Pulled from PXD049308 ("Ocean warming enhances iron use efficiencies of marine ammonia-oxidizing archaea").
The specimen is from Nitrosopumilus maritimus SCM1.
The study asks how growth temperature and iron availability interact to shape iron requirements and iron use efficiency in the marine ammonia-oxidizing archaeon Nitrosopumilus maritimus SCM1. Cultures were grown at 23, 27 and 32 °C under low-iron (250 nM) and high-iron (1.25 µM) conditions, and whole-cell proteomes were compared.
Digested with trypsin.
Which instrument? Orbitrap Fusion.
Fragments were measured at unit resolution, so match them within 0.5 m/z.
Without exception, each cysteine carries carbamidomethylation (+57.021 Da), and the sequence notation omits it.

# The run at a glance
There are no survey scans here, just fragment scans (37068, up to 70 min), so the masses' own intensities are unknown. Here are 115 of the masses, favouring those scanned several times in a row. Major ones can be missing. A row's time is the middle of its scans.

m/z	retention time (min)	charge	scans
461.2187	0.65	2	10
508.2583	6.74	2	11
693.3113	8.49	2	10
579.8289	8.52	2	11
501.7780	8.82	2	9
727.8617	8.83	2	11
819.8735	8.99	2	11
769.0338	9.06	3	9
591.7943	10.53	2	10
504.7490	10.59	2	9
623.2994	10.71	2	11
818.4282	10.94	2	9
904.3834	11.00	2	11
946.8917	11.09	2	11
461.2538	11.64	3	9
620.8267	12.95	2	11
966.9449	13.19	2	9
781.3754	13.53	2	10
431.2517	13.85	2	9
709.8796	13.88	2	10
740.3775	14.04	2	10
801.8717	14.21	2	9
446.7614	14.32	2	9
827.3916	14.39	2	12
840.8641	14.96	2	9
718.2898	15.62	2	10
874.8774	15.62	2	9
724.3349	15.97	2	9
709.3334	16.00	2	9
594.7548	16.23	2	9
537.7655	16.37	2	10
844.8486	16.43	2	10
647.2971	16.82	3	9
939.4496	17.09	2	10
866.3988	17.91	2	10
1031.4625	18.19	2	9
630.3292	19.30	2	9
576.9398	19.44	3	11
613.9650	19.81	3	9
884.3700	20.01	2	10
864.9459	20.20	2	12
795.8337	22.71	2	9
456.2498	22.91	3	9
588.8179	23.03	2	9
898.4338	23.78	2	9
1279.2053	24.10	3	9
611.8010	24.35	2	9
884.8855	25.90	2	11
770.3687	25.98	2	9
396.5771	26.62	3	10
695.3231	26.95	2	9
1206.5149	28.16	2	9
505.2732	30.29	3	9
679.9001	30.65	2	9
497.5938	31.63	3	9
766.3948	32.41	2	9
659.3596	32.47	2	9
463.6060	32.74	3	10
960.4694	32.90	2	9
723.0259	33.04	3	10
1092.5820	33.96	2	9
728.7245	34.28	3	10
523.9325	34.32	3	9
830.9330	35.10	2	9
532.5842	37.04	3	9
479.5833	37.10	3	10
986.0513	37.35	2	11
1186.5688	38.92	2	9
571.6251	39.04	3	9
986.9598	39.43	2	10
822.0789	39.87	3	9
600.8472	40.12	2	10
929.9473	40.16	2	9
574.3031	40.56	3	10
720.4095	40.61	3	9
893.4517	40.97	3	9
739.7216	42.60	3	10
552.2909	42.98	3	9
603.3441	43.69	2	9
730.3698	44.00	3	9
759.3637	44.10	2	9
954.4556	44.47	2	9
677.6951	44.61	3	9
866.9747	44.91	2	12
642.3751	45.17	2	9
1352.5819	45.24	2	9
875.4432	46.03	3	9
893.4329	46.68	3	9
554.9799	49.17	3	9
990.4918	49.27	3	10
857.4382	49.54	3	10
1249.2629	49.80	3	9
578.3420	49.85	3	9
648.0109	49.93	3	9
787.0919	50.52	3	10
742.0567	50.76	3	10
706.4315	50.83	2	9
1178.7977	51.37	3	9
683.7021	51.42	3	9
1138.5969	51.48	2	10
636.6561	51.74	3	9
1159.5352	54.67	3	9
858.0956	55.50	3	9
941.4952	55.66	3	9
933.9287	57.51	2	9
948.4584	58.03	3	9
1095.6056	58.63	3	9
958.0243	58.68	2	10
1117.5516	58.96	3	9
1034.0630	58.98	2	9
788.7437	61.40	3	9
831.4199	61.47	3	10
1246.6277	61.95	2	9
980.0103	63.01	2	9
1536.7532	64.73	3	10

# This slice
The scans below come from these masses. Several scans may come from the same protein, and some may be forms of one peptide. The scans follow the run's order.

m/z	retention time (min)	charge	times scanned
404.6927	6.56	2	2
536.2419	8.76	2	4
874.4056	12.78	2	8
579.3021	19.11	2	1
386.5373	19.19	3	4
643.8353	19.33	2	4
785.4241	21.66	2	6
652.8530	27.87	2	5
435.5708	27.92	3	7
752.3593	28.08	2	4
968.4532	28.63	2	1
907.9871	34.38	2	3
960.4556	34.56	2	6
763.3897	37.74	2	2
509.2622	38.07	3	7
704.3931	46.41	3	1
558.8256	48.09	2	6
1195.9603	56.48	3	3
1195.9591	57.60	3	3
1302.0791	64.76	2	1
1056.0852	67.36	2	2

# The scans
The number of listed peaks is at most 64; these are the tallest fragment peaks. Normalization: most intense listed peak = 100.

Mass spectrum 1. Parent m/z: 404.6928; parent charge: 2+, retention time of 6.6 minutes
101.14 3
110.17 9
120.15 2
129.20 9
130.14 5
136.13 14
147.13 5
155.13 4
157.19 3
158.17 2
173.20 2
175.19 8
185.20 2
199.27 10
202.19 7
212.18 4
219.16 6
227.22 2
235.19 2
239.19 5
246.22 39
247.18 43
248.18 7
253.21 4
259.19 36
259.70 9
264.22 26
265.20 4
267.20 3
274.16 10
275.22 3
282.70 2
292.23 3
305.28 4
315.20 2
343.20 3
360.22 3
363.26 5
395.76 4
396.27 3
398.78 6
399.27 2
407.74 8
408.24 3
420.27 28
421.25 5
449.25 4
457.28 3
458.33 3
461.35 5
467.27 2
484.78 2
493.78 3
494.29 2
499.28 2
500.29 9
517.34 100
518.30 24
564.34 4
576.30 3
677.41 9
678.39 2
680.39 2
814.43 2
Sequence: QYPGGMR
Conf.: confident
Not ruled out: none in contention
Protein: DNA-directed RNA polymerase subunit beta (Nmar_0347, A9A459)
Peak labels:
101.14 3 a1
110.17 9 ?
120.15 2 ?
129.20 9 ?
130.14 5 ?
136.13 14 imm Y
147.13 5 ?
155.13 4 ?
157.19 3 y1-H2O
158.17 2 ?
173.20 2 ?
175.19 8 y1
185.20 2 ?
199.27 10 ?
202.19 7 ?
212.18 4 ?
219.16 6 ?
227.22 2 ?
235.19 2 ?
239.19 5 ?
246.22 39 ?
247.18 43 ?
248.18 7 ?
253.21 4 ?
259.19 36 y5²⁺
259.70 9 ?
264.22 26 a2
265.20 4 ?
267.20 3 ?
274.16 10 b2-H2O
275.22 3 ?
282.70 2 ?
292.23 3 b2
305.28 4 ?
315.20 2 ?
343.20 3 ?
360.22 3 ?
363.26 5 y3
395.76 4 ?
396.27 3 ?
398.78 6 ?
399.27 2 ?
407.74 8 ?
408.24 3 ?
420.27 28 y4
421.25 5 y4 isotope
449.25 4 ?
457.28 3 ?
458.33 3 ?
461.35 5 ?
467.27 2 ?
484.78 2 ?
493.78 3 ?
494.29 2 ?
499.28 2 ?
500.29 9 y5-NH3
517.34 100 y5
518.30 24 y5 isotope
564.34 4 ?
576.30 3 ?
677.41 9 ?
678.39 2 ?
680.39 2 y6
814.43 2 ?

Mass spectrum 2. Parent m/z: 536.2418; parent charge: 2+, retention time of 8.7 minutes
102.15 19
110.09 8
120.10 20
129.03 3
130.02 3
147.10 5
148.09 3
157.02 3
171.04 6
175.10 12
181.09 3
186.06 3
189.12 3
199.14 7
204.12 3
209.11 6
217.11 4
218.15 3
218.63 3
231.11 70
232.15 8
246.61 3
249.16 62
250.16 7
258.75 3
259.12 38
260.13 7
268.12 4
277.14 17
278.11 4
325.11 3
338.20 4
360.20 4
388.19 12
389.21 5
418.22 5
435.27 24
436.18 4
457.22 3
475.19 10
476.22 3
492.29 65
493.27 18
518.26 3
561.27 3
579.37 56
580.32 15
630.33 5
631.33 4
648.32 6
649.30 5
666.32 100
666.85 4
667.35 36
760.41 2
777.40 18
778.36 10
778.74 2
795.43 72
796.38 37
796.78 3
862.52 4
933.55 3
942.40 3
Sequence: EFESSGPYR
Conf.: confident
Not ruled out: none in contention
Protein: DNA-directed RNA polymerase subunit beta (Nmar_0347, A9A459)
Peak labels:
102.15 19 a1
110.09 8 ?
120.10 20 imm F
129.03 3 ?
130.02 3 ?
147.10 5 ?
148.09 3 ?
157.02 3 ?
171.04 6 ?
175.10 12 y1
181.09 3 ?
186.06 3 ?
189.12 3 ?
199.14 7 ?
204.12 3 ?
209.11 6 ?
217.11 4 ?
218.15 3 ?
218.63 3 ?
231.11 70 ?
232.15 8 ?
246.61 3 ?
249.16 62 a2
250.16 7 ?
258.75 3 ?
259.12 38 b2-H2O
260.13 7 ?
268.12 4 ?
277.14 17 b2
278.11 4 ?
325.11 3 ?
338.20 4 y2
360.20 4 ?
388.19 12 b3-H2O
389.21 5 ?
418.22 5 y3-NH3
435.27 24 y3
436.18 4 y3 isotope
457.22 3 ?
475.19 10 b4-H2O
476.22 3 b4-H2O isotope
492.29 65 y4
493.27 18 b4
518.26 3 ?
561.27 3 y5-H2O
579.37 56 y5
580.32 15 ?
630.33 5 ?
631.33 4 ?
648.32 6 y6-H2O
649.30 5 ?
666.32 100 y6
666.85 4 ?
667.35 36 ?
760.41 2 ?
777.40 18 y7-H2O
778.36 10 ?
778.74 2 ?
795.43 72 y7
796.38 37 y7 isotope
796.78 3 ?
862.52 4 ?
933.55 3 ?
942.40 3 y8

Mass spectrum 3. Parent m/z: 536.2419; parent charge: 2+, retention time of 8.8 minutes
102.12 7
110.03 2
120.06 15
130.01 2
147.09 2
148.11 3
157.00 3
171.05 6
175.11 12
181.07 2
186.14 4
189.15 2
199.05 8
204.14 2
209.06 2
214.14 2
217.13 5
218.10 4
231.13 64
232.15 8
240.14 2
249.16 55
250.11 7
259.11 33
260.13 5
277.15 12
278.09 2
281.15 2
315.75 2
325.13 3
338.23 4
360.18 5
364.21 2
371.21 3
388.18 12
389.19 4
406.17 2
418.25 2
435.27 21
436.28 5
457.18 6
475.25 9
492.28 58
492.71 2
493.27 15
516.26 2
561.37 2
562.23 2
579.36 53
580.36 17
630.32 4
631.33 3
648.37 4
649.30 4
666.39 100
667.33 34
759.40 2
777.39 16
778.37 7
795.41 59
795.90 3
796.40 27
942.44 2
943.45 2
The same precursor as scan 2 and at about the same time. Recurring here: that scan's y1, y2, y3, y4, y5, y6, y7 and y8.
Sequence: EFESSGPYR
Conf.: confident
Not ruled out: none in contention
Protein: DNA-directed RNA polymerase subunit beta (Nmar_0347, A9A459)
Peak labels:
102.12 7 a1
110.03 2 ?
120.06 15 imm F
130.01 2 ?
147.09 2 ?
148.11 3 ?
157.00 3 ?
171.05 6 ?
175.11 12 y1
181.07 2 ?
186.14 4 ?
189.15 2 ?
199.05 8 ?
204.14 2 ?
209.06 2 ?
214.14 2 ?
217.13 5 ?
218.10 4 ?
231.13 64 ?
232.15 8 ?
240.14 2 ?
249.16 55 a2
250.11 7 ?
259.11 33 b2-H2O
260.13 5 ?
277.15 12 b2
278.09 2 ?
281.15 2 ?
315.75 2 ?
325.13 3 ?
338.23 4 y2
360.18 5 ?
364.21 2 ?
371.21 3 ?
388.18 12 b3-H2O
389.19 4 b3-H2O isotope
406.17 2 b3
418.25 2 y3-NH3
435.27 21 y3
436.28 5 y3 isotope
457.18 6 ?
475.25 9 b4-H2O or y4-NH3
492.28 58 y4
492.71 2 ?
493.27 15 b4
516.26 2 ?
561.37 2 ?
562.23 2 ?
579.36 53 y5
580.36 17 ?
630.32 4 ?
631.33 3 ?
648.37 4 y6-H2O
649.30 4 y6-NH3
666.39 100 y6
667.33 34 y6 isotope
759.40 2 ?
777.39 16 y7-H2O
778.37 7 ?
795.41 59 y7
795.90 3 ?
796.40 27 ?
942.44 2 y8
943.45 2 y8 isotope

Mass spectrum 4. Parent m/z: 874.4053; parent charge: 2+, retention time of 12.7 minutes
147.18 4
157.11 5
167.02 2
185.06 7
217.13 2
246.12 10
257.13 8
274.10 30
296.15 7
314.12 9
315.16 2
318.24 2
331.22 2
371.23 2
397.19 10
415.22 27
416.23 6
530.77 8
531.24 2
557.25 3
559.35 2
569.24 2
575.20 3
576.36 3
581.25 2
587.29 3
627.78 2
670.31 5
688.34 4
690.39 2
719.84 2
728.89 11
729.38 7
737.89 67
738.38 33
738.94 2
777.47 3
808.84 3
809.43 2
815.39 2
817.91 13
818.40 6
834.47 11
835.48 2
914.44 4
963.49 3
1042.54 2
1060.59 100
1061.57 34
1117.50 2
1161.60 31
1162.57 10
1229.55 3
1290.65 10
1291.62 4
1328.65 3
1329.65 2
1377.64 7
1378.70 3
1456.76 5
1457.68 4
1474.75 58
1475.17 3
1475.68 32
Sequence: ICPSETPEGSNCGLVK
Conf.: confident
Not ruled out: none in contention
Protein: DNA-directed RNA polymerase subunit beta (Nmar_0347, A9A459)
Peak labels:
147.18 4 y1
157.11 5 ?
167.02 2 ?
185.06 7 ?
217.13 2 ?
246.12 10 a2 or y2
257.13 8 b2-NH3
274.10 30 b2
296.15 7 ?
314.12 9 ?
315.16 2 ?
318.24 2 ?
331.22 2 ?
371.23 2 b3
397.19 10 ?
415.22 27 ?
416.23 6 ?
530.77 8 y10²⁺
531.24 2 ?
557.25 3 ?
559.35 2 ?
569.24 2 b5-H2O
575.20 3 ?
576.36 3 y5
581.25 2 ?
587.29 3 b5
627.78 2 ?
670.31 5 b6-H2O
688.34 4 b6
690.39 2 y6
719.84 2 ?
728.89 11 y14-H2O²⁺
729.38 7 ?
737.89 67 y14²⁺
738.38 33 ?
738.94 2 ?
777.47 3 y7
808.84 3 y15-H2O²⁺
809.43 2 ?
815.39 2 ?
817.91 13 y15²⁺
818.40 6 ?
834.47 11 y8
835.48 2 y8 isotope
914.44 4 b8
963.49 3 y9
1042.54 2 y10-H2O
1060.59 100 y10
1061.57 34 y10 isotope
1117.50 2 ?
1161.60 31 y11
1162.57 10 y11 isotope
1229.55 3 ?
1290.65 10 y12
1291.62 4 y12 isotope
1328.65 3 ?
1329.65 2 ?
1377.64 7 y13
1378.70 3 y13 isotope
1456.76 5 y14-H2O
1457.68 4 ?
1474.75 58 y14
1475.17 3 ?
1475.68 32 ?

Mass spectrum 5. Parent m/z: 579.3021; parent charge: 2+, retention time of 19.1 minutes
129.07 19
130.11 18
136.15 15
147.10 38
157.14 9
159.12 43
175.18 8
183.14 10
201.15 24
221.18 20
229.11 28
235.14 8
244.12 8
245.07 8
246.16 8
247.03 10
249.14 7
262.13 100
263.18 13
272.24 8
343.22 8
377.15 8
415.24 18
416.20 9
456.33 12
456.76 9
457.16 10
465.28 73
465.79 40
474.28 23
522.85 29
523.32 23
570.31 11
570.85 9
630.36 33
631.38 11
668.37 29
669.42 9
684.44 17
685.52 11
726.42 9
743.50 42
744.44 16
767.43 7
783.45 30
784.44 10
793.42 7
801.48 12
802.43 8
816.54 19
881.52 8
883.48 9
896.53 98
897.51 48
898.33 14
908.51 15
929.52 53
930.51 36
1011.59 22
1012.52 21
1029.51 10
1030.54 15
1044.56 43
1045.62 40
Sequence: LDWIRPDDK
Conf.: confident
Not ruled out: none in contention
Protein: DNA-directed RNA polymerase subunit beta (Nmar_0347, A9A459)
Peak labels:
129.07 19 y1-H2O
130.11 18 ?
136.15 15 ?
147.10 38 y1
157.14 9 ?
159.12 43 imm W
175.18 8 ?
183.14 10 ?
201.15 24 a2
221.18 20 ?
229.11 28 b2
235.14 8 ?
244.12 8 y2-H2O
245.07 8 ?
246.16 8 ?
247.03 10 ?
249.14 7 ?
262.13 100 y2
263.18 13 ?
272.24 8 ?
343.22 8 ?
377.15 8 y3
415.24 18 b3
416.20 9 ?
456.33 12 y4-H2O or y7-H2O²⁺
456.76 9 ?
457.16 10 ?
465.28 73 y7²⁺
465.79 40 ?
474.28 23 y4
522.85 29 y8²⁺
523.32 23 ?
570.31 11 parent-H2O²⁺
570.85 9 ?
630.36 33 y5
631.38 11 y5 isotope
668.37 29 ?
669.42 9 ?
684.44 17 b5
685.52 11 ?
726.42 9 y6-NH3
743.50 42 y6
744.44 16 y6 isotope
767.43 7 ?
783.45 30 ?
784.44 10 ?
793.42 7 ?
801.48 12 ?
802.43 8 ?
816.54 19 ?
881.52 8 ?
883.48 9 ?
896.53 98 b7
897.51 48 b7 isotope
898.33 14 ?
908.51 15 ?
929.52 53 y7
930.51 36 y7 isotope
1011.59 22 b8
1012.52 21 ?
1029.51 10 ?
1030.54 15 ?
1044.56 43 y8
1045.62 40 ?

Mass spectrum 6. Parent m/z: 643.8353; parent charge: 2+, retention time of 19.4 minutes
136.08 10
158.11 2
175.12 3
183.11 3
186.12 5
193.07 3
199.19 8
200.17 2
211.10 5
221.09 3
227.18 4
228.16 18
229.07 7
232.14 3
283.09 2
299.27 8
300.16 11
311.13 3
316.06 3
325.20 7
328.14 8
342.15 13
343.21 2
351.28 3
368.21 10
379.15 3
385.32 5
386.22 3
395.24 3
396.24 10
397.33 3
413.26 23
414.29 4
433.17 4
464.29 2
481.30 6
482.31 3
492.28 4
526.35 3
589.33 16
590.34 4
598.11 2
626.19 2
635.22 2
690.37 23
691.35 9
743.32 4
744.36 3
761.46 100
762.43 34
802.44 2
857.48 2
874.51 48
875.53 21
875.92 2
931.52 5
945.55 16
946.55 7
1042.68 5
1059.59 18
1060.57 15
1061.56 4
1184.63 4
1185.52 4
Sequence: LNNAIATGNWGR
Conf.: confident
Not ruled out: none in contention
Protein: DNA-directed RNA polymerase subunit beta (Nmar_0347, A9A459)
Peak labels:
136.08 10 ?
158.11 2 y1-NH3
175.12 3 y1
183.11 3 ?
186.12 5 ?
193.07 3 ?
199.19 8 ?
200.17 2 ?
211.10 5 b2-NH3
221.09 3 ?
227.18 4 ?
228.16 18 b2
229.07 7 ?
232.14 3 y2
283.09 2 ?
299.27 8 ?
300.16 11 ?
311.13 3 ?
316.06 3 ?
325.20 7 b3-NH3
328.14 8 ?
342.15 13 b3
343.21 2 ?
351.28 3 ?
368.21 10 ?
379.15 3 ?
385.32 5 a4
386.22 3 ?
395.24 3 b4-H2O
396.24 10 b4-NH3
397.33 3 b4-NH3 isotope
413.26 23 b4
414.29 4 b4 isotope
433.17 4 ?
464.29 2 ?
481.30 6 ?
482.31 3 ?
492.28 4 ?
526.35 3 b5
589.33 16 y5
590.34 4 y5 isotope
598.11 2 ?
626.19 2 ?
635.22 2 ?
690.37 23 y6
691.35 9 y6 isotope
743.32 4 y7-H2O
744.36 3 ?
761.46 100 y7
762.43 34 y7 isotope
802.44 2 ?
857.48 2 y8-NH3
874.51 48 y8
875.53 21 y8 isotope
875.92 2 ?
931.52 5 ?
945.55 16 y9
946.55 7 y9 isotope
1042.68 5 ?
1059.59 18 y10
1060.57 15 y10 isotope
1061.56 4 ?
1184.63 4 ?
1185.52 4 ?

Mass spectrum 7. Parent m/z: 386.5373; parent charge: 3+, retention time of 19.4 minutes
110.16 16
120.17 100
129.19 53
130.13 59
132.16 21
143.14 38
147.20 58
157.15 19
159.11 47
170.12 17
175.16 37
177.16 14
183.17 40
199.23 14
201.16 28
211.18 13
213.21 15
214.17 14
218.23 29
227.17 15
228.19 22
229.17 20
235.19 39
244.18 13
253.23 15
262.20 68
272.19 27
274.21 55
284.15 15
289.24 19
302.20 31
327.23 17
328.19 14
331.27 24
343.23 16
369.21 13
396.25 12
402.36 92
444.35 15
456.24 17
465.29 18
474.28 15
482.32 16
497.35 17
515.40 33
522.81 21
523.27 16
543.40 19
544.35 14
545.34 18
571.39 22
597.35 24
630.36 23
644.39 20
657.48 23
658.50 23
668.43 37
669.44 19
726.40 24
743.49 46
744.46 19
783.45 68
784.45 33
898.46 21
Same neutral mass as scan 5, at another charge and at about the same time. Recurring here: that scan's y1, y2, y4, y5, y6, y7²⁺ and y8²⁺.
Sequence: LDWIRPDDK
Conf.: confident
Not ruled out: none in contention
Protein: DNA-directed RNA polymerase subunit beta (Nmar_0347, A9A459)
Peak labels:
110.16 16 ?
120.17 100 ?
129.19 53 y1-H2O
130.13 59 ?
132.16 21 ?
143.14 38 ?
147.20 58 y1
157.15 19 ?
159.11 47 imm W
170.12 17 ?
175.16 37 ?
177.16 14 ?
183.17 40 ?
199.23 14 ?
201.16 28 a2
211.18 13 b2-H2O or y5³⁺
213.21 15 ?
214.17 14 ?
218.23 29 ?
227.17 15 ?
228.19 22 ?
229.17 20 ?
235.19 39 ?
244.18 13 y2-H2O
253.23 15 ?
262.20 68 y2
272.19 27 ?
274.21 55 ?
284.15 15 ?
289.24 19 ?
302.20 31 ?
327.23 17 ?
328.19 14 ?
331.27 24 ?
343.23 16 ?
369.21 13 ?
396.25 12 ?
402.36 92 ?
444.35 15 ?
456.24 17 ?
465.29 18 y7²⁺
474.28 15 y4
482.32 16 ?
497.35 17 ?
515.40 33 ?
522.81 21 y8²⁺
523.27 16 ?
543.40 19 ?
544.35 14 ?
545.34 18 ?
571.39 22 ?
597.35 24 ?
630.36 23 y5
644.39 20 ?
657.48 23 ?
658.50 23 ?
668.43 37 ?
669.44 19 ?
726.40 24 ?
743.49 46 y6
744.46 19 y6 isotope
783.45 68 ?
784.45 33 ?
898.46 21 ?

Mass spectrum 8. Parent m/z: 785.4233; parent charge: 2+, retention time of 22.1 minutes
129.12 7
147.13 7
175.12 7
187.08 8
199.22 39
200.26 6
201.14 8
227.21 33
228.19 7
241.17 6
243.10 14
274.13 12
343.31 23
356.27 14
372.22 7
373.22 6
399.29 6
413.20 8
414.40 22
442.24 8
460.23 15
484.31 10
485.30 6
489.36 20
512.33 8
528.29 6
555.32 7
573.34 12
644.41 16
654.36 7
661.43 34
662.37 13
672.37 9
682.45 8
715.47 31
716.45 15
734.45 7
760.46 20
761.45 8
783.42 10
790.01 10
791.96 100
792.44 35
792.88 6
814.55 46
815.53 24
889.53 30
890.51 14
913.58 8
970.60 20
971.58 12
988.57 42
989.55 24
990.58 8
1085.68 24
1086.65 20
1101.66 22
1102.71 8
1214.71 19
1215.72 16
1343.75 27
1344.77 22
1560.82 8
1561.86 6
Sequence: LLEEDGVVATEAPVK
Conf.: confident
Not ruled out: none in contention
Protein: DNA-directed RNA polymerase subunit beta (Nmar_0347, A9A459)
Peak labels:
129.12 7 y1-H2O
147.13 7 y1
175.12 7 ?
187.08 8 ?
199.22 39 a2
200.26 6 ?
201.14 8 ?
227.21 33 b2
228.19 7 ?
241.17 6 ?
243.10 14 ?
274.13 12 ?
343.31 23 y3
356.27 14 b3
372.22 7 ?
373.22 6 ?
399.29 6 ?
413.20 8 ?
414.40 22 y4
442.24 8 ?
460.23 15 ?
484.31 10 ?
485.30 6 b4
489.36 20 ?
512.33 8 ?
528.29 6 ?
555.32 7 ?
573.34 12 ?
644.41 16 y6
654.36 7 ?
661.43 34 ?
662.37 13 ?
672.37 9 y13²⁺
682.45 8 ?
715.47 31 y7
716.45 15 y7 isotope
734.45 7 ?
760.46 20 ?
761.45 8 ?
783.42 10 ?
790.01 10 ?
791.96 100 ?
792.44 35 ?
792.88 6 ?
814.55 46 y8
815.53 24 y8 isotope
889.53 30 ?
890.51 14 ?
913.58 8 y9
970.60 20 y10
971.58 12 y10 isotope
988.57 42 ?
989.55 24 ?
990.58 8 ?
1085.68 24 y11
1086.65 20 y11 isotope
1101.66 22 ?
1102.71 8 ?
1214.71 19 y12
1215.72 16 y12 isotope
1343.75 27 y13
1344.77 22 y13 isotope
1560.82 8 ?
1561.86 6 ?

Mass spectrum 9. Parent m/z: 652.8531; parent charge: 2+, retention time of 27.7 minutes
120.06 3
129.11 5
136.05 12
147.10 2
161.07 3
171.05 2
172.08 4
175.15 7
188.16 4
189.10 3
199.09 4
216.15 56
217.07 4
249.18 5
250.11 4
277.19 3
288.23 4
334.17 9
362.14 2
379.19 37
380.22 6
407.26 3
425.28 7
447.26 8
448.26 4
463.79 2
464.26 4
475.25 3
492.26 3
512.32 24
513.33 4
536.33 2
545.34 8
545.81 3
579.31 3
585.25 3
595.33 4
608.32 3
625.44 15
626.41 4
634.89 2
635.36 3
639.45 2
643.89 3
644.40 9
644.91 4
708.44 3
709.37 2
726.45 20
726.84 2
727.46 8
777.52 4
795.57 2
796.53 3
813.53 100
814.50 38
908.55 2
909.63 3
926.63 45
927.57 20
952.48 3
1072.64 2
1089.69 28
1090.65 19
Sequence: TNYLSTISHLR
Conf.: confident
Not ruled out: none in contention
Protein: DNA-directed RNA polymerase subunit beta (Nmar_0347, A9A459)
Peak labels:
120.06 3 ?
129.11 5 ?
136.05 12 imm Y
147.10 2 ?
161.07 3 ?
171.05 2 ?
172.08 4 ?
175.15 7 y1
188.16 4 a2
189.10 3 ?
199.09 4 b2-NH3
216.15 56 b2
217.07 4 ?
249.18 5 ?
250.11 4 ?
277.19 3 ?
288.23 4 y2
334.17 9 ?
362.14 2 b3-NH3
379.19 37 b3
380.22 6 b3 isotope
407.26 3 ?
425.28 7 y3
447.26 8 ?
448.26 4 ?
463.79 2 y8²⁺
464.26 4 a4
475.25 3 b4-NH3
492.26 3 b4
512.32 24 y4
513.33 4 y4 isotope
536.33 2 ?
545.34 8 y9²⁺
545.81 3 ?
579.31 3 b5
585.25 3 ?
595.33 4 ?
608.32 3 y5-NH3
625.44 15 y5
626.41 4 y5 isotope
634.89 2 ?
635.36 3 ?
639.45 2 ?
643.89 3 parent-H2O²⁺
644.40 9 ?
644.91 4 ?
708.44 3 y6-H2O
709.37 2 ?
726.45 20 y6
726.84 2 ?
727.46 8 ?
777.52 4 ?
795.57 2 y7-H2O
796.53 3 y7-NH3
813.53 100 y7
814.50 38 y7 isotope
908.55 2 y8-H2O
909.63 3 y8-NH3
926.63 45 y8
927.57 20 y8 isotope
952.48 3 ?
1072.64 2 y9-NH3
1089.69 28 y9
1090.65 19 y9 isotope

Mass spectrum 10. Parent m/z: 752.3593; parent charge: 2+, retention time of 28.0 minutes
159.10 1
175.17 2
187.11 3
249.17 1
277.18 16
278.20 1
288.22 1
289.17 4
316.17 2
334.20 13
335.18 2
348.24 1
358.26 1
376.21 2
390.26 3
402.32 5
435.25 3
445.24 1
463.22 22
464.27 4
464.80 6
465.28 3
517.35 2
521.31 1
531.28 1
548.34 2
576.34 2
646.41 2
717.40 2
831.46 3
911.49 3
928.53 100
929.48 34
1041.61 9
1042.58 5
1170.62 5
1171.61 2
Sequence: DAFEIPNAEDNIR
Conf.: confident
Not ruled out: none in contention
Protein: DNA-directed RNA polymerase subunit beta (Nmar_0347, A9A459)
Peak labels:
159.10 1 a2
175.17 2 y1
187.11 3 b2
249.17 1 ?
277.18 16 ?
278.20 1 ?
288.22 1 y2
289.17 4 ?
316.17 2 b3-H2O
334.20 13 b3
335.18 2 ?
348.24 1 ?
358.26 1 ?
376.21 2 ?
390.26 3 ?
402.32 5 y3
435.25 3 a4
445.24 1 b4-H2O
463.22 22 b4
464.27 4 b4 isotope
464.80 6 y8²⁺
465.28 3 ?
517.35 2 y4
521.31 1 ?
531.28 1 ?
548.34 2 ?
576.34 2 b5
646.41 2 y5
717.40 2 y6
831.46 3 y7
911.49 3 y8-NH3
928.53 100 y8
929.48 34 y8 isotope
1041.61 9 y9
1042.58 5 y9 isotope
1170.62 5 y10
1171.61 2 y10 isotope

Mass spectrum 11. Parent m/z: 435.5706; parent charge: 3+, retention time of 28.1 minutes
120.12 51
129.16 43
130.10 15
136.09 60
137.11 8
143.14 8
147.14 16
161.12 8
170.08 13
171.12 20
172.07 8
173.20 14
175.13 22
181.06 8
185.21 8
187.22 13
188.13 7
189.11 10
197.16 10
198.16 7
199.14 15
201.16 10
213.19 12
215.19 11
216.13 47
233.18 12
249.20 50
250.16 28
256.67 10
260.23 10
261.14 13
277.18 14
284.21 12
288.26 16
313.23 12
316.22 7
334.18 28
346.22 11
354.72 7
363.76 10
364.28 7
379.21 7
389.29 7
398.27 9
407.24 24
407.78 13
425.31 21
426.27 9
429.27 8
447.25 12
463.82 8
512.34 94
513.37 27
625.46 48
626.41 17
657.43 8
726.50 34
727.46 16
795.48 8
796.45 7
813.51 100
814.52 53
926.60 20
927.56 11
The same neutral mass as scan 9, at another charge and at about the same time. Shared peaks include that scan's y2, y3, y4, y5, y6, y7, y8 and y8²⁺.
Sequence: TNYLSTISHLR
Conf.: confident
Not ruled out: none in contention
Protein: DNA-directed RNA polymerase subunit beta (Nmar_0347, A9A459)
Peak labels:
120.12 51 ?
129.16 43 ?
130.10 15 ?
136.09 60 imm Y
137.11 8 ?
143.14 8 ?
147.14 16 ?
161.12 8 ?
170.08 13 ?
171.12 20 ?
172.07 8 ?
173.20 14 ?
175.13 22 y1
181.06 8 ?
185.21 8 ?
187.22 13 ?
188.13 7 ?
189.11 10 ?
197.16 10 ?
198.16 7 ?
199.14 15 b2-NH3
201.16 10 ?
213.19 12 y3²⁺
215.19 11 ?
216.13 47 b2
233.18 12 ?
249.20 50 ?
250.16 28 ?
256.67 10 y4²⁺
260.23 10 ?
261.14 13 ?
277.18 14 ?
284.21 12 ?
288.26 16 y2
313.23 12 y5²⁺
316.22 7 ?
334.18 28 ?
346.22 11 ?
354.72 7 y6-H2O²⁺
363.76 10 y6²⁺
364.28 7 ?
379.21 7 b3
389.29 7 ?
398.27 9 ?
407.24 24 y7²⁺ or y3-H2O
407.78 13 ?
425.31 21 y3
426.27 9 ?
429.27 8 ?
447.25 12 ?
463.82 8 y8²⁺
512.34 94 y4
513.37 27 y4 isotope
625.46 48 y5
626.41 17 y5 isotope
657.43 8 ?
726.50 34 y6
727.46 16 y6 isotope
795.48 8 y7-H2O
796.45 7 ?
813.51 100 y7
814.52 53 y7 isotope
926.60 20 y8
927.56 11 y8 isotope

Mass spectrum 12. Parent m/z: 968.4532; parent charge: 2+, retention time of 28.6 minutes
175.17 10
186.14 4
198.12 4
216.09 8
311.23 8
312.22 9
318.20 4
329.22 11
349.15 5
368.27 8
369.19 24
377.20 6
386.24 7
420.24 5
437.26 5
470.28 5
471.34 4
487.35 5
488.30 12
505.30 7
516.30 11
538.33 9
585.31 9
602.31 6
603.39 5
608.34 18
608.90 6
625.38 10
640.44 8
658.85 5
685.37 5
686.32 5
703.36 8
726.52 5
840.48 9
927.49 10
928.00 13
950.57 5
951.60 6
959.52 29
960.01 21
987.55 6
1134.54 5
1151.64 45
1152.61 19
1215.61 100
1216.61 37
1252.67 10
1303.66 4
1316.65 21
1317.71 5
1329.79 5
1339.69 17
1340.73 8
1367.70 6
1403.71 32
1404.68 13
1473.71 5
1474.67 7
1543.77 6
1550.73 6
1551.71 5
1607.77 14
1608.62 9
Sequence: QSLGFSTPMM(ox)NTSTYVR
Conf.: probable
Not ruled out: QSLGFSTPM(ox)MNTSTYVR, unlikely
Localization is not certain.
Protein: DNA-directed RNA polymerase subunit beta (Nmar_0347, A9A459)
Peak labels for the first candidate:
175.17 10 y1
186.14 4 ?
198.12 4 b2-H2O
216.09 8 b2
311.23 8 b3-H2O
312.22 9 b3-NH3
318.20 4 ?
329.22 11 b3
349.15 5 ?
368.27 8 b4-H2O
369.19 24 b4-NH3
377.20 6 ?
386.24 7 b4
420.24 5 y3-NH3
437.26 5 y3
470.28 5 ?
471.34 4 ?
487.35 5 ?
488.30 12 ?
505.30 7 a5
516.30 11 b5-NH3
538.33 9 y4
585.31 9 ?
602.31 6 b6-H2O
603.39 5 ?
608.34 18 y5-NH3 or y10²⁺
608.90 6 ?
625.38 10 y5
640.44 8 ?
658.85 5 y11²⁺
685.37 5 ?
686.32 5 ?
703.36 8 b7-H2O
726.52 5 y6
840.48 9 y7
927.49 10 ?
928.00 13 ?
950.57 5 ?
951.60 6 ?
959.52 29 parent-H2O²⁺
960.01 21 ?
987.55 6 y8
1134.54 5 ?
1151.64 45 ?
1152.61 19 ?
1215.61 100 y10
1216.61 37 y10 isotope
1252.67 10 ?
1303.66 4 ?
1316.65 21 y11
1317.71 5 y11 isotope
1329.79 5 ?
1339.69 17 ?
1340.73 8 ?
1367.70 6 ?
1403.71 32 y12
1404.68 13 y12 isotope
1473.71 5 ?
1474.67 7 ?
1543.77 6 ?
1550.73 6 y13
1551.71 5 y13 isotope
1607.77 14 y14
1608.62 9 y14 isotope

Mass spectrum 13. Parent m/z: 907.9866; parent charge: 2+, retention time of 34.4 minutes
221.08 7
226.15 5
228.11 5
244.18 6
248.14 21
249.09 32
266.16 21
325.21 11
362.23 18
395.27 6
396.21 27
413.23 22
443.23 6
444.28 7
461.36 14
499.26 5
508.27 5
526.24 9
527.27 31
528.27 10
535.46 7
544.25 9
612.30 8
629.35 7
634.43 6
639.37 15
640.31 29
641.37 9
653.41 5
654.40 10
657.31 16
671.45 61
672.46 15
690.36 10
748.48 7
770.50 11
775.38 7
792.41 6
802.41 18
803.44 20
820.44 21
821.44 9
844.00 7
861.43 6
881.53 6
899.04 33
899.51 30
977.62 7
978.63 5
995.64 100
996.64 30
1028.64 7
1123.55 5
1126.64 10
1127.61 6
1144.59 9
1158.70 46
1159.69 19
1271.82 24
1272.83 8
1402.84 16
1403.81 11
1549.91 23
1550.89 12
Sequence: QHFMLYPQVPIVNTK
Conf.: confident
Not ruled out: none in contention
Protein: DNA-directed RNA polymerase subunit beta (Nmar_0347, A9A459)
Peak labels:
221.08 7 ?
226.15 5 ?
228.11 5 ?
244.18 6 ?
248.14 21 b2-H2O or y2
249.09 32 b2-NH3
266.16 21 b2
325.21 11 ?
362.23 18 y3
395.27 6 b3-H2O
396.21 27 b3-NH3
413.23 22 b3
443.23 6 y4-H2O
444.28 7 y4-NH3
461.36 14 y4
499.26 5 ?
508.27 5 ?
526.24 9 b4-H2O
527.27 31 b4-NH3
528.27 10 b4-NH3 isotope
535.46 7 ?
544.25 9 b4
612.30 8 ?
629.35 7 a5
634.43 6 ?
639.37 15 b5-H2O
640.31 29 b5-NH3
641.37 9 b5-NH3 isotope
653.41 5 y6-H2O
654.40 10 y6-NH3
657.31 16 b5
671.45 61 y6
672.46 15 y6 isotope
690.36 10 ?
748.48 7 ?
770.50 11 y7
775.38 7 ?
792.41 6 a6
802.41 18 b6-H2O
803.44 20 b6-NH3
820.44 21 b6
821.44 9 b6 isotope
844.00 7 y14²⁺
861.43 6 ?
881.53 6 y8-NH3
899.04 33 parent-H2O²⁺
899.51 30 ?
977.62 7 y9-H2O
978.63 5 ?
995.64 100 y9
996.64 30 y9 isotope
1028.64 7 b8-NH3
1123.55 5 ?
1126.64 10 b9-H2O
1127.61 6 ?
1144.59 9 b9
1158.70 46 y10
1159.69 19 y10 isotope
1271.82 24 y11
1272.83 8 y11 isotope
1402.84 16 y12
1403.81 11 y12 isotope
1549.91 23 y13
1550.89 12 y13 isotope

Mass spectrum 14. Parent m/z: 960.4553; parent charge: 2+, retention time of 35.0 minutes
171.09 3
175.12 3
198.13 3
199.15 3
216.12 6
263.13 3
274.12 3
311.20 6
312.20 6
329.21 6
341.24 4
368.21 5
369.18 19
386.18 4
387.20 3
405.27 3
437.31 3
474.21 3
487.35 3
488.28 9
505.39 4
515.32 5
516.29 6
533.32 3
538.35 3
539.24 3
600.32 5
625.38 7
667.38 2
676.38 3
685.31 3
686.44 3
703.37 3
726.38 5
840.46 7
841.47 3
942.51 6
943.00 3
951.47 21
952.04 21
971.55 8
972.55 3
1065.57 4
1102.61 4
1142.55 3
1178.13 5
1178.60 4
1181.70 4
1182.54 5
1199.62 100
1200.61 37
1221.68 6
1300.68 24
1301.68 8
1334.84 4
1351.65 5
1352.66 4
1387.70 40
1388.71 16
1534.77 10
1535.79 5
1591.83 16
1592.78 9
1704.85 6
Against scan 12, this peptide measures about 16.00 Da lighter. The peaks in common include that scan's b3, b4, y1, y3, y4, y5, y6 and y7. Moved by the same mass: scan 12's y8 to 971.55, y10 to 1199.62, y11 to 1300.68, y12 to 1387.70, y13 to 1534.77.
Sequence: QSLGFSTPMMNTSTYVR
Conf.: confident
Not ruled out: none in contention
Protein: DNA-directed RNA polymerase subunit beta (Nmar_0347, A9A459)
Peak labels:
171.09 3 ?
175.12 3 y1
198.13 3 b2-H2O
199.15 3 ?
216.12 6 b2
263.13 3 ?
274.12 3 y2
311.20 6 b3-H2O
312.20 6 b3-NH3
329.21 6 b3
341.24 4 ?
368.21 5 b4-H2O
369.18 19 b4-NH3
386.18 4 b4
387.20 3 ?
405.27 3 ?
437.31 3 y3
474.21 3 ?
487.35 3 ?
488.28 9 ?
505.39 4 a5
515.32 5 b5-H2O
516.29 6 b5-NH3
533.32 3 b5
538.35 3 y4
539.24 3 ?
600.32 5 y10²⁺
625.38 7 y5
667.38 2 ?
676.38 3 ?
685.31 3 ?
686.44 3 ?
703.37 3 b7-H2O
726.38 5 y6
840.46 7 y7
841.47 3 y7 isotope
942.51 6 ?
943.00 3 ?
951.47 21 parent-H2O²⁺
952.04 21 ?
971.55 8 y8
972.55 3 y8 isotope
1065.57 4 ?
1102.61 4 y9
1142.55 3 ?
1178.13 5 ?
1178.60 4 ?
1181.70 4 y10-H2O
1182.54 5 y10-NH3
1199.62 100 y10
1200.61 37 y10 isotope
1221.68 6 ?
1300.68 24 y11
1301.68 8 y11 isotope
1334.84 4 ?
1351.65 5 ?
1352.66 4 ?
1387.70 40 y12
1388.71 16 y12 isotope
1534.77 10 y13
1535.79 5 y13 isotope
1591.83 16 y14
1592.78 9 y14 isotope
1704.85 6 y15

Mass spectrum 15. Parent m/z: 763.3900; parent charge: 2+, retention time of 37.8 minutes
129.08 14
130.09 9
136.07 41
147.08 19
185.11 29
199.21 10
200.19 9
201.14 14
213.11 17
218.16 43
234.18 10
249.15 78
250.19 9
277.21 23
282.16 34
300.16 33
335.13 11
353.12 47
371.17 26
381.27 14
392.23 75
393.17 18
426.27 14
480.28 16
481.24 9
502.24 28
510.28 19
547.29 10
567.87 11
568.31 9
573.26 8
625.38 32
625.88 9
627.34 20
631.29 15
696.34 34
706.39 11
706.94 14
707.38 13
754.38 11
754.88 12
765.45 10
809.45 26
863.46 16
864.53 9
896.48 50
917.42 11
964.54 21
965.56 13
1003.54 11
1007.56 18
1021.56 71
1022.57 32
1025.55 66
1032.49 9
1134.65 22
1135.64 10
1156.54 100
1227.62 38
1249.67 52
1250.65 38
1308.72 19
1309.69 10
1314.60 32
Sequence: LYDLGTVHFFDAK
Conf.: confident
Not ruled out: none in contention
Protein: DNA-directed RNA polymerase subunit beta (Nmar_0347, A9A459)
Peak labels:
129.08 14 y1-H2O
130.09 9 ?
136.07 41 imm Y
147.08 19 y1
185.11 29 ?
199.21 10 ?
200.19 9 ?
201.14 14 y2-NH3
213.11 17 ?
218.16 43 y2
234.18 10 ?
249.15 78 a2
250.19 9 ?
277.21 23 b2
282.16 34 ?
300.16 33 ?
335.13 11 ?
353.12 47 ?
371.17 26 ?
381.27 14 ?
392.23 75 b3
393.17 18 b3 isotope
426.27 14 ?
480.28 16 y4
481.24 9 ?
502.24 28 ?
510.28 19 ?
547.29 10 ?
567.87 11 y10²⁺
568.31 9 ?
573.26 8 ?
625.38 32 y11²⁺
625.88 9 ?
627.34 20 y5
631.29 15 ?
696.34 34 ?
706.39 11 ?
706.94 14 y12²⁺
707.38 13 ?
754.38 11 parent-H2O²⁺
754.88 12 ?
765.45 10 ?
809.45 26 ?
863.46 16 y7
864.53 9 y7 isotope
896.48 50 ?
917.42 11 ?
964.54 21 y8
965.56 13 y8 isotope
1003.54 11 y9-H2O
1007.56 18 ?
1021.56 71 y9
1022.57 32 y9 isotope
1025.55 66 ?
1032.49 9 ?
1134.65 22 y10
1135.64 10 y10 isotope
1156.54 100 ?
1227.62 38 ?
1249.67 52 y11
1250.65 38 y11 isotope
1308.72 19 b11
1309.69 10 b11 isotope
1314.60 32 ?

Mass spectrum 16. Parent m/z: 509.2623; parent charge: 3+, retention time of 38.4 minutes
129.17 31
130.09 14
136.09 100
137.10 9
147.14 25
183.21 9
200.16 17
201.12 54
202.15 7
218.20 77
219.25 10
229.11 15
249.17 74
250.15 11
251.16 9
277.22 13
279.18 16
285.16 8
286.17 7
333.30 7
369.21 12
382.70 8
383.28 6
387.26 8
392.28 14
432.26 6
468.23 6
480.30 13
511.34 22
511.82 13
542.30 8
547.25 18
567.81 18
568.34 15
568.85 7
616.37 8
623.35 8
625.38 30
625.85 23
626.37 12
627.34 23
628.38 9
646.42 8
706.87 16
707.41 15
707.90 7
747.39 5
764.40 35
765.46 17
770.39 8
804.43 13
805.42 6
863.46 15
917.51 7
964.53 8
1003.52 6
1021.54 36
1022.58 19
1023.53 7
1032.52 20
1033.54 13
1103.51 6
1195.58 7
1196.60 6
The same neutral mass as scan 15, at another charge. Shared peaks include that scan's y4, y5, y7, y8, y9, y10²⁺, y11²⁺ and y12²⁺.
Sequence: LYDLGTVHFFDAK
Conf.: confident
Not ruled out: none in contention
Protein: DNA-directed RNA polymerase subunit beta (Nmar_0347, A9A459)
Peak labels:
129.17 31 y1-H2O
130.09 14 ?
136.09 100 imm Y
137.10 9 ?
147.14 25 y1
183.21 9 ?
200.16 17 y2-H2O
201.12 54 y2-NH3
202.15 7 ?
218.20 77 y2
219.25 10 ?
229.11 15 ?
249.17 74 a2
250.15 11 ?
251.16 9 ?
277.22 13 b2
279.18 16 ?
285.16 8 ?
286.17 7 ?
333.30 7 y3
369.21 12 ?
382.70 8 y6²⁺
383.28 6 ?
387.26 8 ?
392.28 14 b3
432.26 6 y7²⁺
468.23 6 ?
480.30 13 y4
511.34 22 y9²⁺
511.82 13 ?
542.30 8 ?
547.25 18 ?
567.81 18 y10²⁺
568.34 15 ?
568.85 7 ?
616.37 8 y11-H2O²⁺
623.35 8 ?
625.38 30 y11²⁺
625.85 23 ?
626.37 12 ?
627.34 23 y5
628.38 9 y5 isotope
646.42 8 ?
706.87 16 y12²⁺
707.41 15 ?
707.90 7 ?
747.39 5 y6-NH3
764.40 35 y6
765.46 17 y6 isotope
770.39 8 ?
804.43 13 ?
805.42 6 ?
863.46 15 y7
917.51 7 ?
964.53 8 y8
1003.52 6 y9-H2O
1021.54 36 y9
1022.58 19 y9 isotope
1023.53 7 ?
1032.52 20 ?
1033.54 13 ?
1103.51 6 ?
1195.58 7 ?
1196.60 6 ?

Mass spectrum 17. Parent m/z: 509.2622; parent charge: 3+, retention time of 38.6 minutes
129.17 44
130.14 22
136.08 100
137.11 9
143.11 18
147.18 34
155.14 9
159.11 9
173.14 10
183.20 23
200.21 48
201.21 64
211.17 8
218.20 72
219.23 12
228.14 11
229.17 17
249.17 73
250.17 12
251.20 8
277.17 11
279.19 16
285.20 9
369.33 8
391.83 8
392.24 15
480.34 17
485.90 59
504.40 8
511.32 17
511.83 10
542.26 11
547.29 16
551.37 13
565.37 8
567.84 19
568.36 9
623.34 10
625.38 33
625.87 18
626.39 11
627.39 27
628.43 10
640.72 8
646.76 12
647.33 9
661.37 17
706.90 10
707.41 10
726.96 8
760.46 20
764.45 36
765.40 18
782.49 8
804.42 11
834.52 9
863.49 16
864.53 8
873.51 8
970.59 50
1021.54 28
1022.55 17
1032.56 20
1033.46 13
The same precursor as scan 16 and at about the same time. The peaks in common include that scan's y5, y6, y7, y9, y9²⁺, y10²⁺, y11²⁺ and y12²⁺.
Sequence: LYDLGTVHFFDAK
Conf.: confident
Not ruled out: none in contention
Protein: DNA-directed RNA polymerase subunit beta (Nmar_0347, A9A459)
Peak labels:
129.17 44 y1-H2O
130.14 22 ?
136.08 100 imm Y
137.11 9 ?
143.11 18 ?
147.18 34 y1
155.14 9 ?
159.11 9 ?
173.14 10 ?
183.20 23 ?
200.21 48 y2-H2O
201.21 64 y2-NH3
211.17 8 ?
218.20 72 y2
219.23 12 ?
228.14 11 ?
229.17 17 ?
249.17 73 a2
250.17 12 ?
251.20 8 ?
277.17 11 b2
279.19 16 ?
285.20 9 ?
369.33 8 ?
391.83 8 ?
392.24 15 b3
480.34 17 y4
485.90 59 ?
504.40 8 ?
511.32 17 y9²⁺
511.83 10 ?
542.26 11 ?
547.29 16 ?
551.37 13 ?
565.37 8 ?
567.84 19 y10²⁺
568.36 9 ?
623.34 10 ?
625.38 33 y11²⁺
625.87 18 ?
626.39 11 ?
627.39 27 y5
628.43 10 y5 isotope
640.72 8 ?
646.76 12 ?
647.33 9 ?
661.37 17 ?
706.90 10 y12²⁺
707.41 10 ?
726.96 8 ?
760.46 20 ?
764.45 36 y6
765.40 18 y6 isotope
782.49 8 ?
804.42 11 ?
834.52 9 ?
863.49 16 y7
864.53 8 y7 isotope
873.51 8 ?
970.59 50 ?
1021.54 28 y9
1022.55 17 y9 isotope
1032.56 20 ?
1033.46 13 ?

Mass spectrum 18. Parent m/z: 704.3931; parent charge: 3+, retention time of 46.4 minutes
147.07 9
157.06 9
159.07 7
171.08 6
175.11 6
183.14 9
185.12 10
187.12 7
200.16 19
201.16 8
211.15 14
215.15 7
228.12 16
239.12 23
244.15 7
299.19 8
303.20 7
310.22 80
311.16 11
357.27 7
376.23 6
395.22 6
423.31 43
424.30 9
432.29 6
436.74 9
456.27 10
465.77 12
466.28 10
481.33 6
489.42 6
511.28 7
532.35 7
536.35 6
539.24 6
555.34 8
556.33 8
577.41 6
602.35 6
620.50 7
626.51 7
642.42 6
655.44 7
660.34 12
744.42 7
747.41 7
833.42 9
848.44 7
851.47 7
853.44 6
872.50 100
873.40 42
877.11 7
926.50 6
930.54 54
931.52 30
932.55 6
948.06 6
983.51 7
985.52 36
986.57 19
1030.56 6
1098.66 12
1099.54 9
Sequence: NLALSGIISVNVPSEEIVEK
Conf.: probable
Not ruled out: none in contention
Protein: DNA-directed RNA polymerase subunit beta (Nmar_0347, A9A459)
Peak labels:
147.07 9 y1
157.06 9 ?
159.07 7 ?
171.08 6 ?
175.11 6 ?
183.14 9 ?
185.12 10 ?
187.12 7 ?
200.16 19 a2
201.16 8 ?
211.15 14 b2-NH3
215.15 7 ?
228.12 16 b2
239.12 23 ?
244.15 7 ?
299.19 8 b3
303.20 7 ?
310.22 80 ?
311.16 11 ?
357.27 7 y3-H2O
376.23 6 ?
395.22 6 b4-NH3
423.31 43 ?
424.30 9 ?
432.29 6 ?
436.74 9 ?
456.27 10 ?
465.77 12 y8²⁺
466.28 10 ?
481.33 6 b5-H2O
489.42 6 ?
511.28 7 ?
532.35 7 ?
536.35 6 ?
539.24 6 b6-NH3
555.34 8 ?
556.33 8 b6
577.41 6 ?
602.35 6 ?
620.50 7 ?
626.51 7 ?
642.42 6 ?
655.44 7 ?
660.34 12 ?
744.42 7 ?
747.41 7 ?
833.42 9 y7
848.44 7 ?
851.47 7 b9-H2O
853.44 6 ?
872.50 100 ?
873.40 42 ?
877.11 7 ?
926.50 6 ?
930.54 54 y8
931.52 30 y8 isotope
932.55 6 ?
948.06 6 ?
983.51 7 ?
985.52 36 ?
986.57 19 ?
1030.56 6 ?
1098.66 12 ?
1099.54 9 ?

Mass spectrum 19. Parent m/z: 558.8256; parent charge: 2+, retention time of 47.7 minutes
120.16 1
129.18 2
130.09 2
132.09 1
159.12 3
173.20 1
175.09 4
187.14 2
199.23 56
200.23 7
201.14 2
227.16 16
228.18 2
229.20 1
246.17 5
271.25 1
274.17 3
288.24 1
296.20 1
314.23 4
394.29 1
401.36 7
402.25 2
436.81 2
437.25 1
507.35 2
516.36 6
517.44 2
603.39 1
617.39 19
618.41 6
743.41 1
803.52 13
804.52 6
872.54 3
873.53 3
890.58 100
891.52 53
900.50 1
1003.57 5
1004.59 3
Sequence: LISWTDLLR
Conf.: confident
Not ruled out: none in contention
Protein: DNA-directed RNA polymerase subunit beta (Nmar_0347, A9A459)
Peak labels:
120.16 1 ?
129.18 2 ?
130.09 2 ?
132.09 1 ?
159.12 3 imm W
173.20 1 ?
175.09 4 y1
187.14 2 ?
199.23 56 a2
200.23 7 ?
201.14 2 ?
227.16 16 b2
228.18 2 ?
229.20 1 ?
246.17 5 ?
271.25 1 ?
274.17 3 ?
288.24 1 y2
296.20 1 b3-H2O
314.23 4 b3
394.29 1 ?
401.36 7 y3
402.25 2 y3 isotope
436.81 2 y7-H2O²⁺
437.25 1 ?
507.35 2 ?
516.36 6 y4
517.44 2 y4 isotope
603.39 1 ?
617.39 19 y5
618.41 6 y5 isotope
743.41 1 ?
803.52 13 y6
804.52 6 y6 isotope
872.54 3 y7-H2O
873.53 3 ?
890.58 100 y7
891.52 53 y7 isotope
900.50 1 ?
1003.57 5 y8
1004.59 3 y8 isotope

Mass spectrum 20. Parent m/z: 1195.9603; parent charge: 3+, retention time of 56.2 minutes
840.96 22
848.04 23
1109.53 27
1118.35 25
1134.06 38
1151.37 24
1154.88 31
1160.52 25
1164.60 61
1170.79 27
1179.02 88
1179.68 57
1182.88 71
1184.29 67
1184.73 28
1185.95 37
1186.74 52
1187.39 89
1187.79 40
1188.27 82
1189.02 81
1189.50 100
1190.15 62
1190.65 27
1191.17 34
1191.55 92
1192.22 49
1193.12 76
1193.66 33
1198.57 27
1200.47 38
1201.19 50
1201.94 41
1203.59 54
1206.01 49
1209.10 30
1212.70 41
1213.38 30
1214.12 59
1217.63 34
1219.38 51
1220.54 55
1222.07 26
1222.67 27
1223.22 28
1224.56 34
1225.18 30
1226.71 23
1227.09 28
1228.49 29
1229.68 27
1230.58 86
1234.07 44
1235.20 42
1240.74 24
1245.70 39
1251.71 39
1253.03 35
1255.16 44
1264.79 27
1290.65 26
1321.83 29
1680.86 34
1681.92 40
Sequence: LLGLEDRPAGQNCVVAVLPFDGYNIEDAIVLSK
Conf.: possible
Not ruled out: none in contention
Protein: DNA-directed RNA polymerase subunit beta (Nmar_0347, A9A459), if the peptide is right
Peak labels:
840.96 22 y15²⁺
848.04 23 ?
1109.53 27 ?
1118.35 25 ?
1134.06 38 ?
1151.37 24 ?
1154.88 31 ?
1160.52 25 ?
1164.60 61 ?
1170.79 27 ?
1179.02 88 ?
1179.68 57 ?
1182.88 71 ?
1184.29 67 ?
1184.73 28 ?
1185.95 37 ?
1186.74 52 ?
1187.39 89 ?
1187.79 40 ?
1188.27 82 ?
1189.02 81 ?
1189.50 100 ?
1190.15 62 ?
1190.65 27 ?
1191.17 34 ?
1191.55 92 ?
1192.22 49 ?
1193.12 76 ?
1193.66 33 ?
1198.57 27 ?
1200.47 38 ?
1201.19 50 ?
1201.94 41 ?
1203.59 54 ?
1206.01 49 ?
1209.10 30 ?
1212.70 41 ?
1213.38 30 ?
1214.12 59 ?
1217.63 34 ?
1219.38 51 ?
1220.54 55 ?
1222.07 26 ?
1222.67 27 ?
1223.22 28 ?
1224.56 34 ?
1225.18 30 ?
1226.71 23 ?
1227.09 28 ?
1228.49 29 ?
1229.68 27 ?
1230.58 86 ?
1234.07 44 ?
1235.20 42 ?
1240.74 24 ?
1245.70 39 ?
1251.71 39 ?
1253.03 35 ?
1255.16 44 ?
1264.79 27 y11 or b12
1290.65 26 ?
1321.83 29 y12
1680.86 34 y15
1681.92 40 y15 isotope

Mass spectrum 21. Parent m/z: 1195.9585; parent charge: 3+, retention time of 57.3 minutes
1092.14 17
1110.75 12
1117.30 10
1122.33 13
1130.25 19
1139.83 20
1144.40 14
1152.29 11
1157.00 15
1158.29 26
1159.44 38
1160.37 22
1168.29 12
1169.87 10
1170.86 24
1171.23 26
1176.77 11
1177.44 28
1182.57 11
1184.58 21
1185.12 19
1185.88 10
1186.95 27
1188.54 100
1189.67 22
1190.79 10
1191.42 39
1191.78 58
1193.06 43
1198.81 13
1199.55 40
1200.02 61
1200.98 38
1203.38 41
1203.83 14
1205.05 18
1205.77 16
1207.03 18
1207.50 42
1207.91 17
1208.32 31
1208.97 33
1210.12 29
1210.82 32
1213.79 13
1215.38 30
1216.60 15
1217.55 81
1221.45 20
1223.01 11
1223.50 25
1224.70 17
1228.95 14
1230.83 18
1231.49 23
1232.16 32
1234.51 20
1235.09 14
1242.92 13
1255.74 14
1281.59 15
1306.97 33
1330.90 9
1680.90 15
Sequence: LLGLEDRPAGQNCVVAVLPFDGYNIEDAIVLSK
Conf.: possible
Not ruled out: AIQDADIIMCPASKEDRPSIALSVVDSLIDKSK, unlikely
Different peptides fit this precursor.
Protein: DNA-directed RNA polymerase subunit beta (Nmar_0347, A9A459), if the peptide is right
Peak labels for the first candidate:
1092.14 17 ?
1110.75 12 ?
1117.30 10 ?
1122.33 13 ?
1130.25 19 ?
1139.83 20 ?
1144.40 14 ?
1152.29 11 ?
1157.00 15 ?
1158.29 26 ?
1159.44 38 ?
1160.37 22 ?
1168.29 12 ?
1169.87 10 ?
1170.86 24 ?
1171.23 26 ?
1176.77 11 ?
1177.44 28 ?
1182.57 11 ?
1184.58 21 ?
1185.12 19 ?
1185.88 10 ?
1186.95 27 ?
1188.54 100 ?
1189.67 22 ?
1190.79 10 ?
1191.42 39 ?
1191.78 58 ?
1193.06 43 ?
1198.81 13 ?
1199.55 40 ?
1200.02 61 ?
1200.98 38 ?
1203.38 41 ?
1203.83 14 ?
1205.05 18 ?
1205.77 16 ?
1207.03 18 ?
1207.50 42 ?
1207.91 17 ?
1208.32 31 ?
1208.97 33 ?
1210.12 29 ?
1210.82 32 ?
1213.79 13 ?
1215.38 30 ?
1216.60 15 ?
1217.55 81 ?
1221.45 20 ?
1223.01 11 ?
1223.50 25 ?
1224.70 17 ?
1228.95 14 ?
1230.83 18 ?
1231.49 23 ?
1232.16 32 ?
1234.51 20 ?
1235.09 14 ?
1242.92 13 ?
1255.74 14 ?
1281.59 15 ?
1306.97 33 ?
1330.90 9 ?
1680.90 15 y15

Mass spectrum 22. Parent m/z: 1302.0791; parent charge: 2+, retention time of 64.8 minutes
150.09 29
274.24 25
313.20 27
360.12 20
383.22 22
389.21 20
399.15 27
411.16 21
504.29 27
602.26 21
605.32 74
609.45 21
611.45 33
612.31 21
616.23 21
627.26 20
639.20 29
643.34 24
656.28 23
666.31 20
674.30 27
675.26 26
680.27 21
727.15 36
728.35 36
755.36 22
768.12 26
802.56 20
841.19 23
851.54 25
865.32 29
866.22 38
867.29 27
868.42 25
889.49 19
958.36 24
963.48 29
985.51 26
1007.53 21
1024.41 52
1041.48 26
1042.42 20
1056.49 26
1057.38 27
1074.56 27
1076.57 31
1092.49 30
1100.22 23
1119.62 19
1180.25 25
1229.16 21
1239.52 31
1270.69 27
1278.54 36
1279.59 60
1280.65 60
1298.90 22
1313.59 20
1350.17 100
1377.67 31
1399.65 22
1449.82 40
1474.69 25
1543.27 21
Sequence: MGVLEMIDANEEENCYVTLDEK at M+1
Conf.: probable
Not ruled out: none in contention
Protein: DNA-directed RNA polymerase subunit beta (Nmar_0347, A9A459)
Peak labels:
150.09 29 ?
274.24 25 ?
313.20 27 ?
360.12 20 ?
383.22 22 b4-H2O
389.21 20 ?
399.15 27 ?
411.16 21 ?
504.29 27 y4
602.26 21 ?
605.32 74 y5
609.45 21 ?
611.45 33 ?
612.31 21 ?
616.23 21 ?
627.26 20 ?
639.20 29 ?
643.34 24 b6-H2O
656.28 23 ?
666.31 20 ?
674.30 27 ?
675.26 26 ?
680.27 21 ?
727.15 36 ?
728.35 36 ?
755.36 22 ?
768.12 26 ?
802.56 20 ?
841.19 23 ?
851.54 25 ?
865.32 29 ?
866.22 38 ?
867.29 27 ?
868.42 25 ?
889.49 19 b8
958.36 24 ?
963.48 29 ?
985.51 26 ?
1007.53 21 ?
1024.41 52 ?
1041.48 26 ?
1042.42 20 ?
1056.49 26 b10-H2O
1057.38 27 b10-NH3
1074.56 27 b10
1076.57 31 ?
1092.49 30 ?
1100.22 23 ?
1119.62 19 ?
1180.25 25 ?
1229.16 21 ?
1239.52 31 ?
1270.69 27 y10
1278.54 36 ?
1279.59 60 ?
1280.65 60 ?
1298.90 22 ?
1313.59 20 ?
1350.17 100 ?
1377.67 31 ?
1399.65 22 y11
1449.82 40 ?
1474.69 25 ?
1543.27 21 ?

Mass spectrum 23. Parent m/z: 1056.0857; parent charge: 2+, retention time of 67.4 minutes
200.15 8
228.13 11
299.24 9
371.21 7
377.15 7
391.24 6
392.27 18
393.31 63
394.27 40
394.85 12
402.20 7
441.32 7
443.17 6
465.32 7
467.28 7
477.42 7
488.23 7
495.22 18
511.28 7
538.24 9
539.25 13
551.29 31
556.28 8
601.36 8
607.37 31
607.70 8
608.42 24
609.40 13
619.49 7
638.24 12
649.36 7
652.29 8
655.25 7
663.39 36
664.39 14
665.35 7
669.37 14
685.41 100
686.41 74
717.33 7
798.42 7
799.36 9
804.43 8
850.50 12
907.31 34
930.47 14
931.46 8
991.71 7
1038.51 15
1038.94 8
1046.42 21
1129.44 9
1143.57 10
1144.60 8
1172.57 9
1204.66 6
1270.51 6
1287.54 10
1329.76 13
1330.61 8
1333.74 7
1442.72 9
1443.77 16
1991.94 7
The same neutral mass as scan 18, at another charge, but 21 min later. Recurring here: scan 18's b2, b3, b6 and y8.
Sequence: NLALSGIISVNVPSEEIVEK
Conf.: probable
Not ruled out: none in contention
Protein: DNA-directed RNA polymerase subunit beta (Nmar_0347, A9A459)
Peak labels:
200.15 8 a2
228.13 11 b2
299.24 9 b3
371.21 7 ?
377.15 7 ?
391.24 6 ?
392.27 18 ?
393.31 63 ?
394.27 40 ?
394.85 12 ?
402.20 7 ?
441.32 7 ?
443.17 6 ?
465.32 7 ?
467.28 7 ?
477.42 7 ?
488.23 7 y4
495.22 18 ?
511.28 7 ?
538.24 9 b6-H2O
539.25 13 b6-NH3
551.29 31 ?
556.28 8 b6
601.36 8 ?
607.37 31 ?
607.70 8 ?
608.42 24 ?
609.40 13 ?
619.49 7 ?
638.24 12 ?
649.36 7 ?
652.29 8 b7-NH3
655.25 7 ?
663.39 36 ?
664.39 14 ?
665.35 7 ?
669.37 14 b7
685.41 100 ?
686.41 74 ?
717.33 7 ?
798.42 7 ?
799.36 9 ?
804.43 8 ?
850.50 12 y16²⁺
907.31 34 y17²⁺
930.47 14 y8
931.46 8 y8 isotope
991.71 7 ?
1038.51 15 ?
1038.94 8 ?
1046.42 21 ?
1129.44 9 ?
1143.57 10 y10
1144.60 8 y10 isotope
1172.57 9 ?
1204.66 6 ?
1270.51 6 ?
1287.54 10 ?
1329.76 13 y12
1330.61 8 y12 isotope
1333.74 7 ?
1442.72 9 y13
1443.77 16 ?
1991.94 7 ?

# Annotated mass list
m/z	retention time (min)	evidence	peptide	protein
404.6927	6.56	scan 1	QYPGGMR	DNA-directed RNA polymerase subunit beta (A9A459)
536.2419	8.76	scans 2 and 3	EFESSGPYR	DNA-directed RNA polymerase subunit beta (A9A459)
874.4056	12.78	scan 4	ICPSETPEGSNCGLVK	DNA-directed RNA polymerase subunit beta (A9A459)
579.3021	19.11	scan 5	LDWIRPDDK	DNA-directed RNA polymerase subunit beta (A9A459)
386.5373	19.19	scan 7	LDWIRPDDK	DNA-directed RNA polymerase subunit beta (A9A459)
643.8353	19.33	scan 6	LNNAIATGNWGR	DNA-directed RNA polymerase subunit beta (A9A459)
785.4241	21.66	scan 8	LLEEDGVVATEAPVK	DNA-directed RNA polymerase subunit beta (A9A459)
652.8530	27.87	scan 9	TNYLSTISHLR	DNA-directed RNA polymerase subunit beta (A9A459)
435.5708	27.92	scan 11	TNYLSTISHLR	DNA-directed RNA polymerase subunit beta (A9A459)
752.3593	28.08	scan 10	DAFEIPNAEDNIR	DNA-directed RNA polymerase subunit beta (A9A459)
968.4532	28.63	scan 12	QSLGFSTPMM(ox)NTSTYVR (site uncertain)	DNA-directed RNA polymerase subunit beta (A9A459)
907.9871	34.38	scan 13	QHFMLYPQVPIVNTK	DNA-directed RNA polymerase subunit beta (A9A459)
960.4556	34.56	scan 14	QSLGFSTPMMNTSTYVR	DNA-directed RNA polymerase subunit beta (A9A459)
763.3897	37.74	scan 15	LYDLGTVHFFDAK	DNA-directed RNA polymerase subunit beta (A9A459)
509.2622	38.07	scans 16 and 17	LYDLGTVHFFDAK	DNA-directed RNA polymerase subunit beta (A9A459)
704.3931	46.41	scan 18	NLALSGIISVNVPSEEIVEK	DNA-directed RNA polymerase subunit beta (A9A459)
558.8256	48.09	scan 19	LISWTDLLR	DNA-directed RNA polymerase subunit beta (A9A459)
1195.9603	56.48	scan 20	LLGLEDRPAGQNCVVAVLPFDGYNIEDAIVLSK (uncertain)	DNA-directed RNA polymerase subunit beta (A9A459), if the peptide is right
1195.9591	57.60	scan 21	LLGLEDRPAGQNCVVAVLPFDGYNIEDAIVLSK (only a guess)	DNA-directed RNA polymerase subunit beta (A9A459), if the peptide is right
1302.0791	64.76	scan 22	MGVLEMIDANEEENCYVTLDEK at M+1	DNA-directed RNA polymerase subunit beta (A9A459)
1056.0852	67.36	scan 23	NLALSGIISVNVPSEEIVEK	DNA-directed RNA polymerase subunit beta (A9A459)

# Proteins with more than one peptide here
- Scans 1, 2, 3, 4, 5, 6, 7, 8, 9, 10, 11, 12, 13, 14, 15, 16, 17, 18, 19, 22 and 23: 14 peptides of DNA-directed RNA polymerase subunit beta (Nmar_0347, A9A459). These scans cover residues 327-335, 394-405, 417-427, 453-501, 595-625, 668-699, 757-776, 786-800 and 820-828 of its 1115 residues. Scans 20 and 21 may belong here too.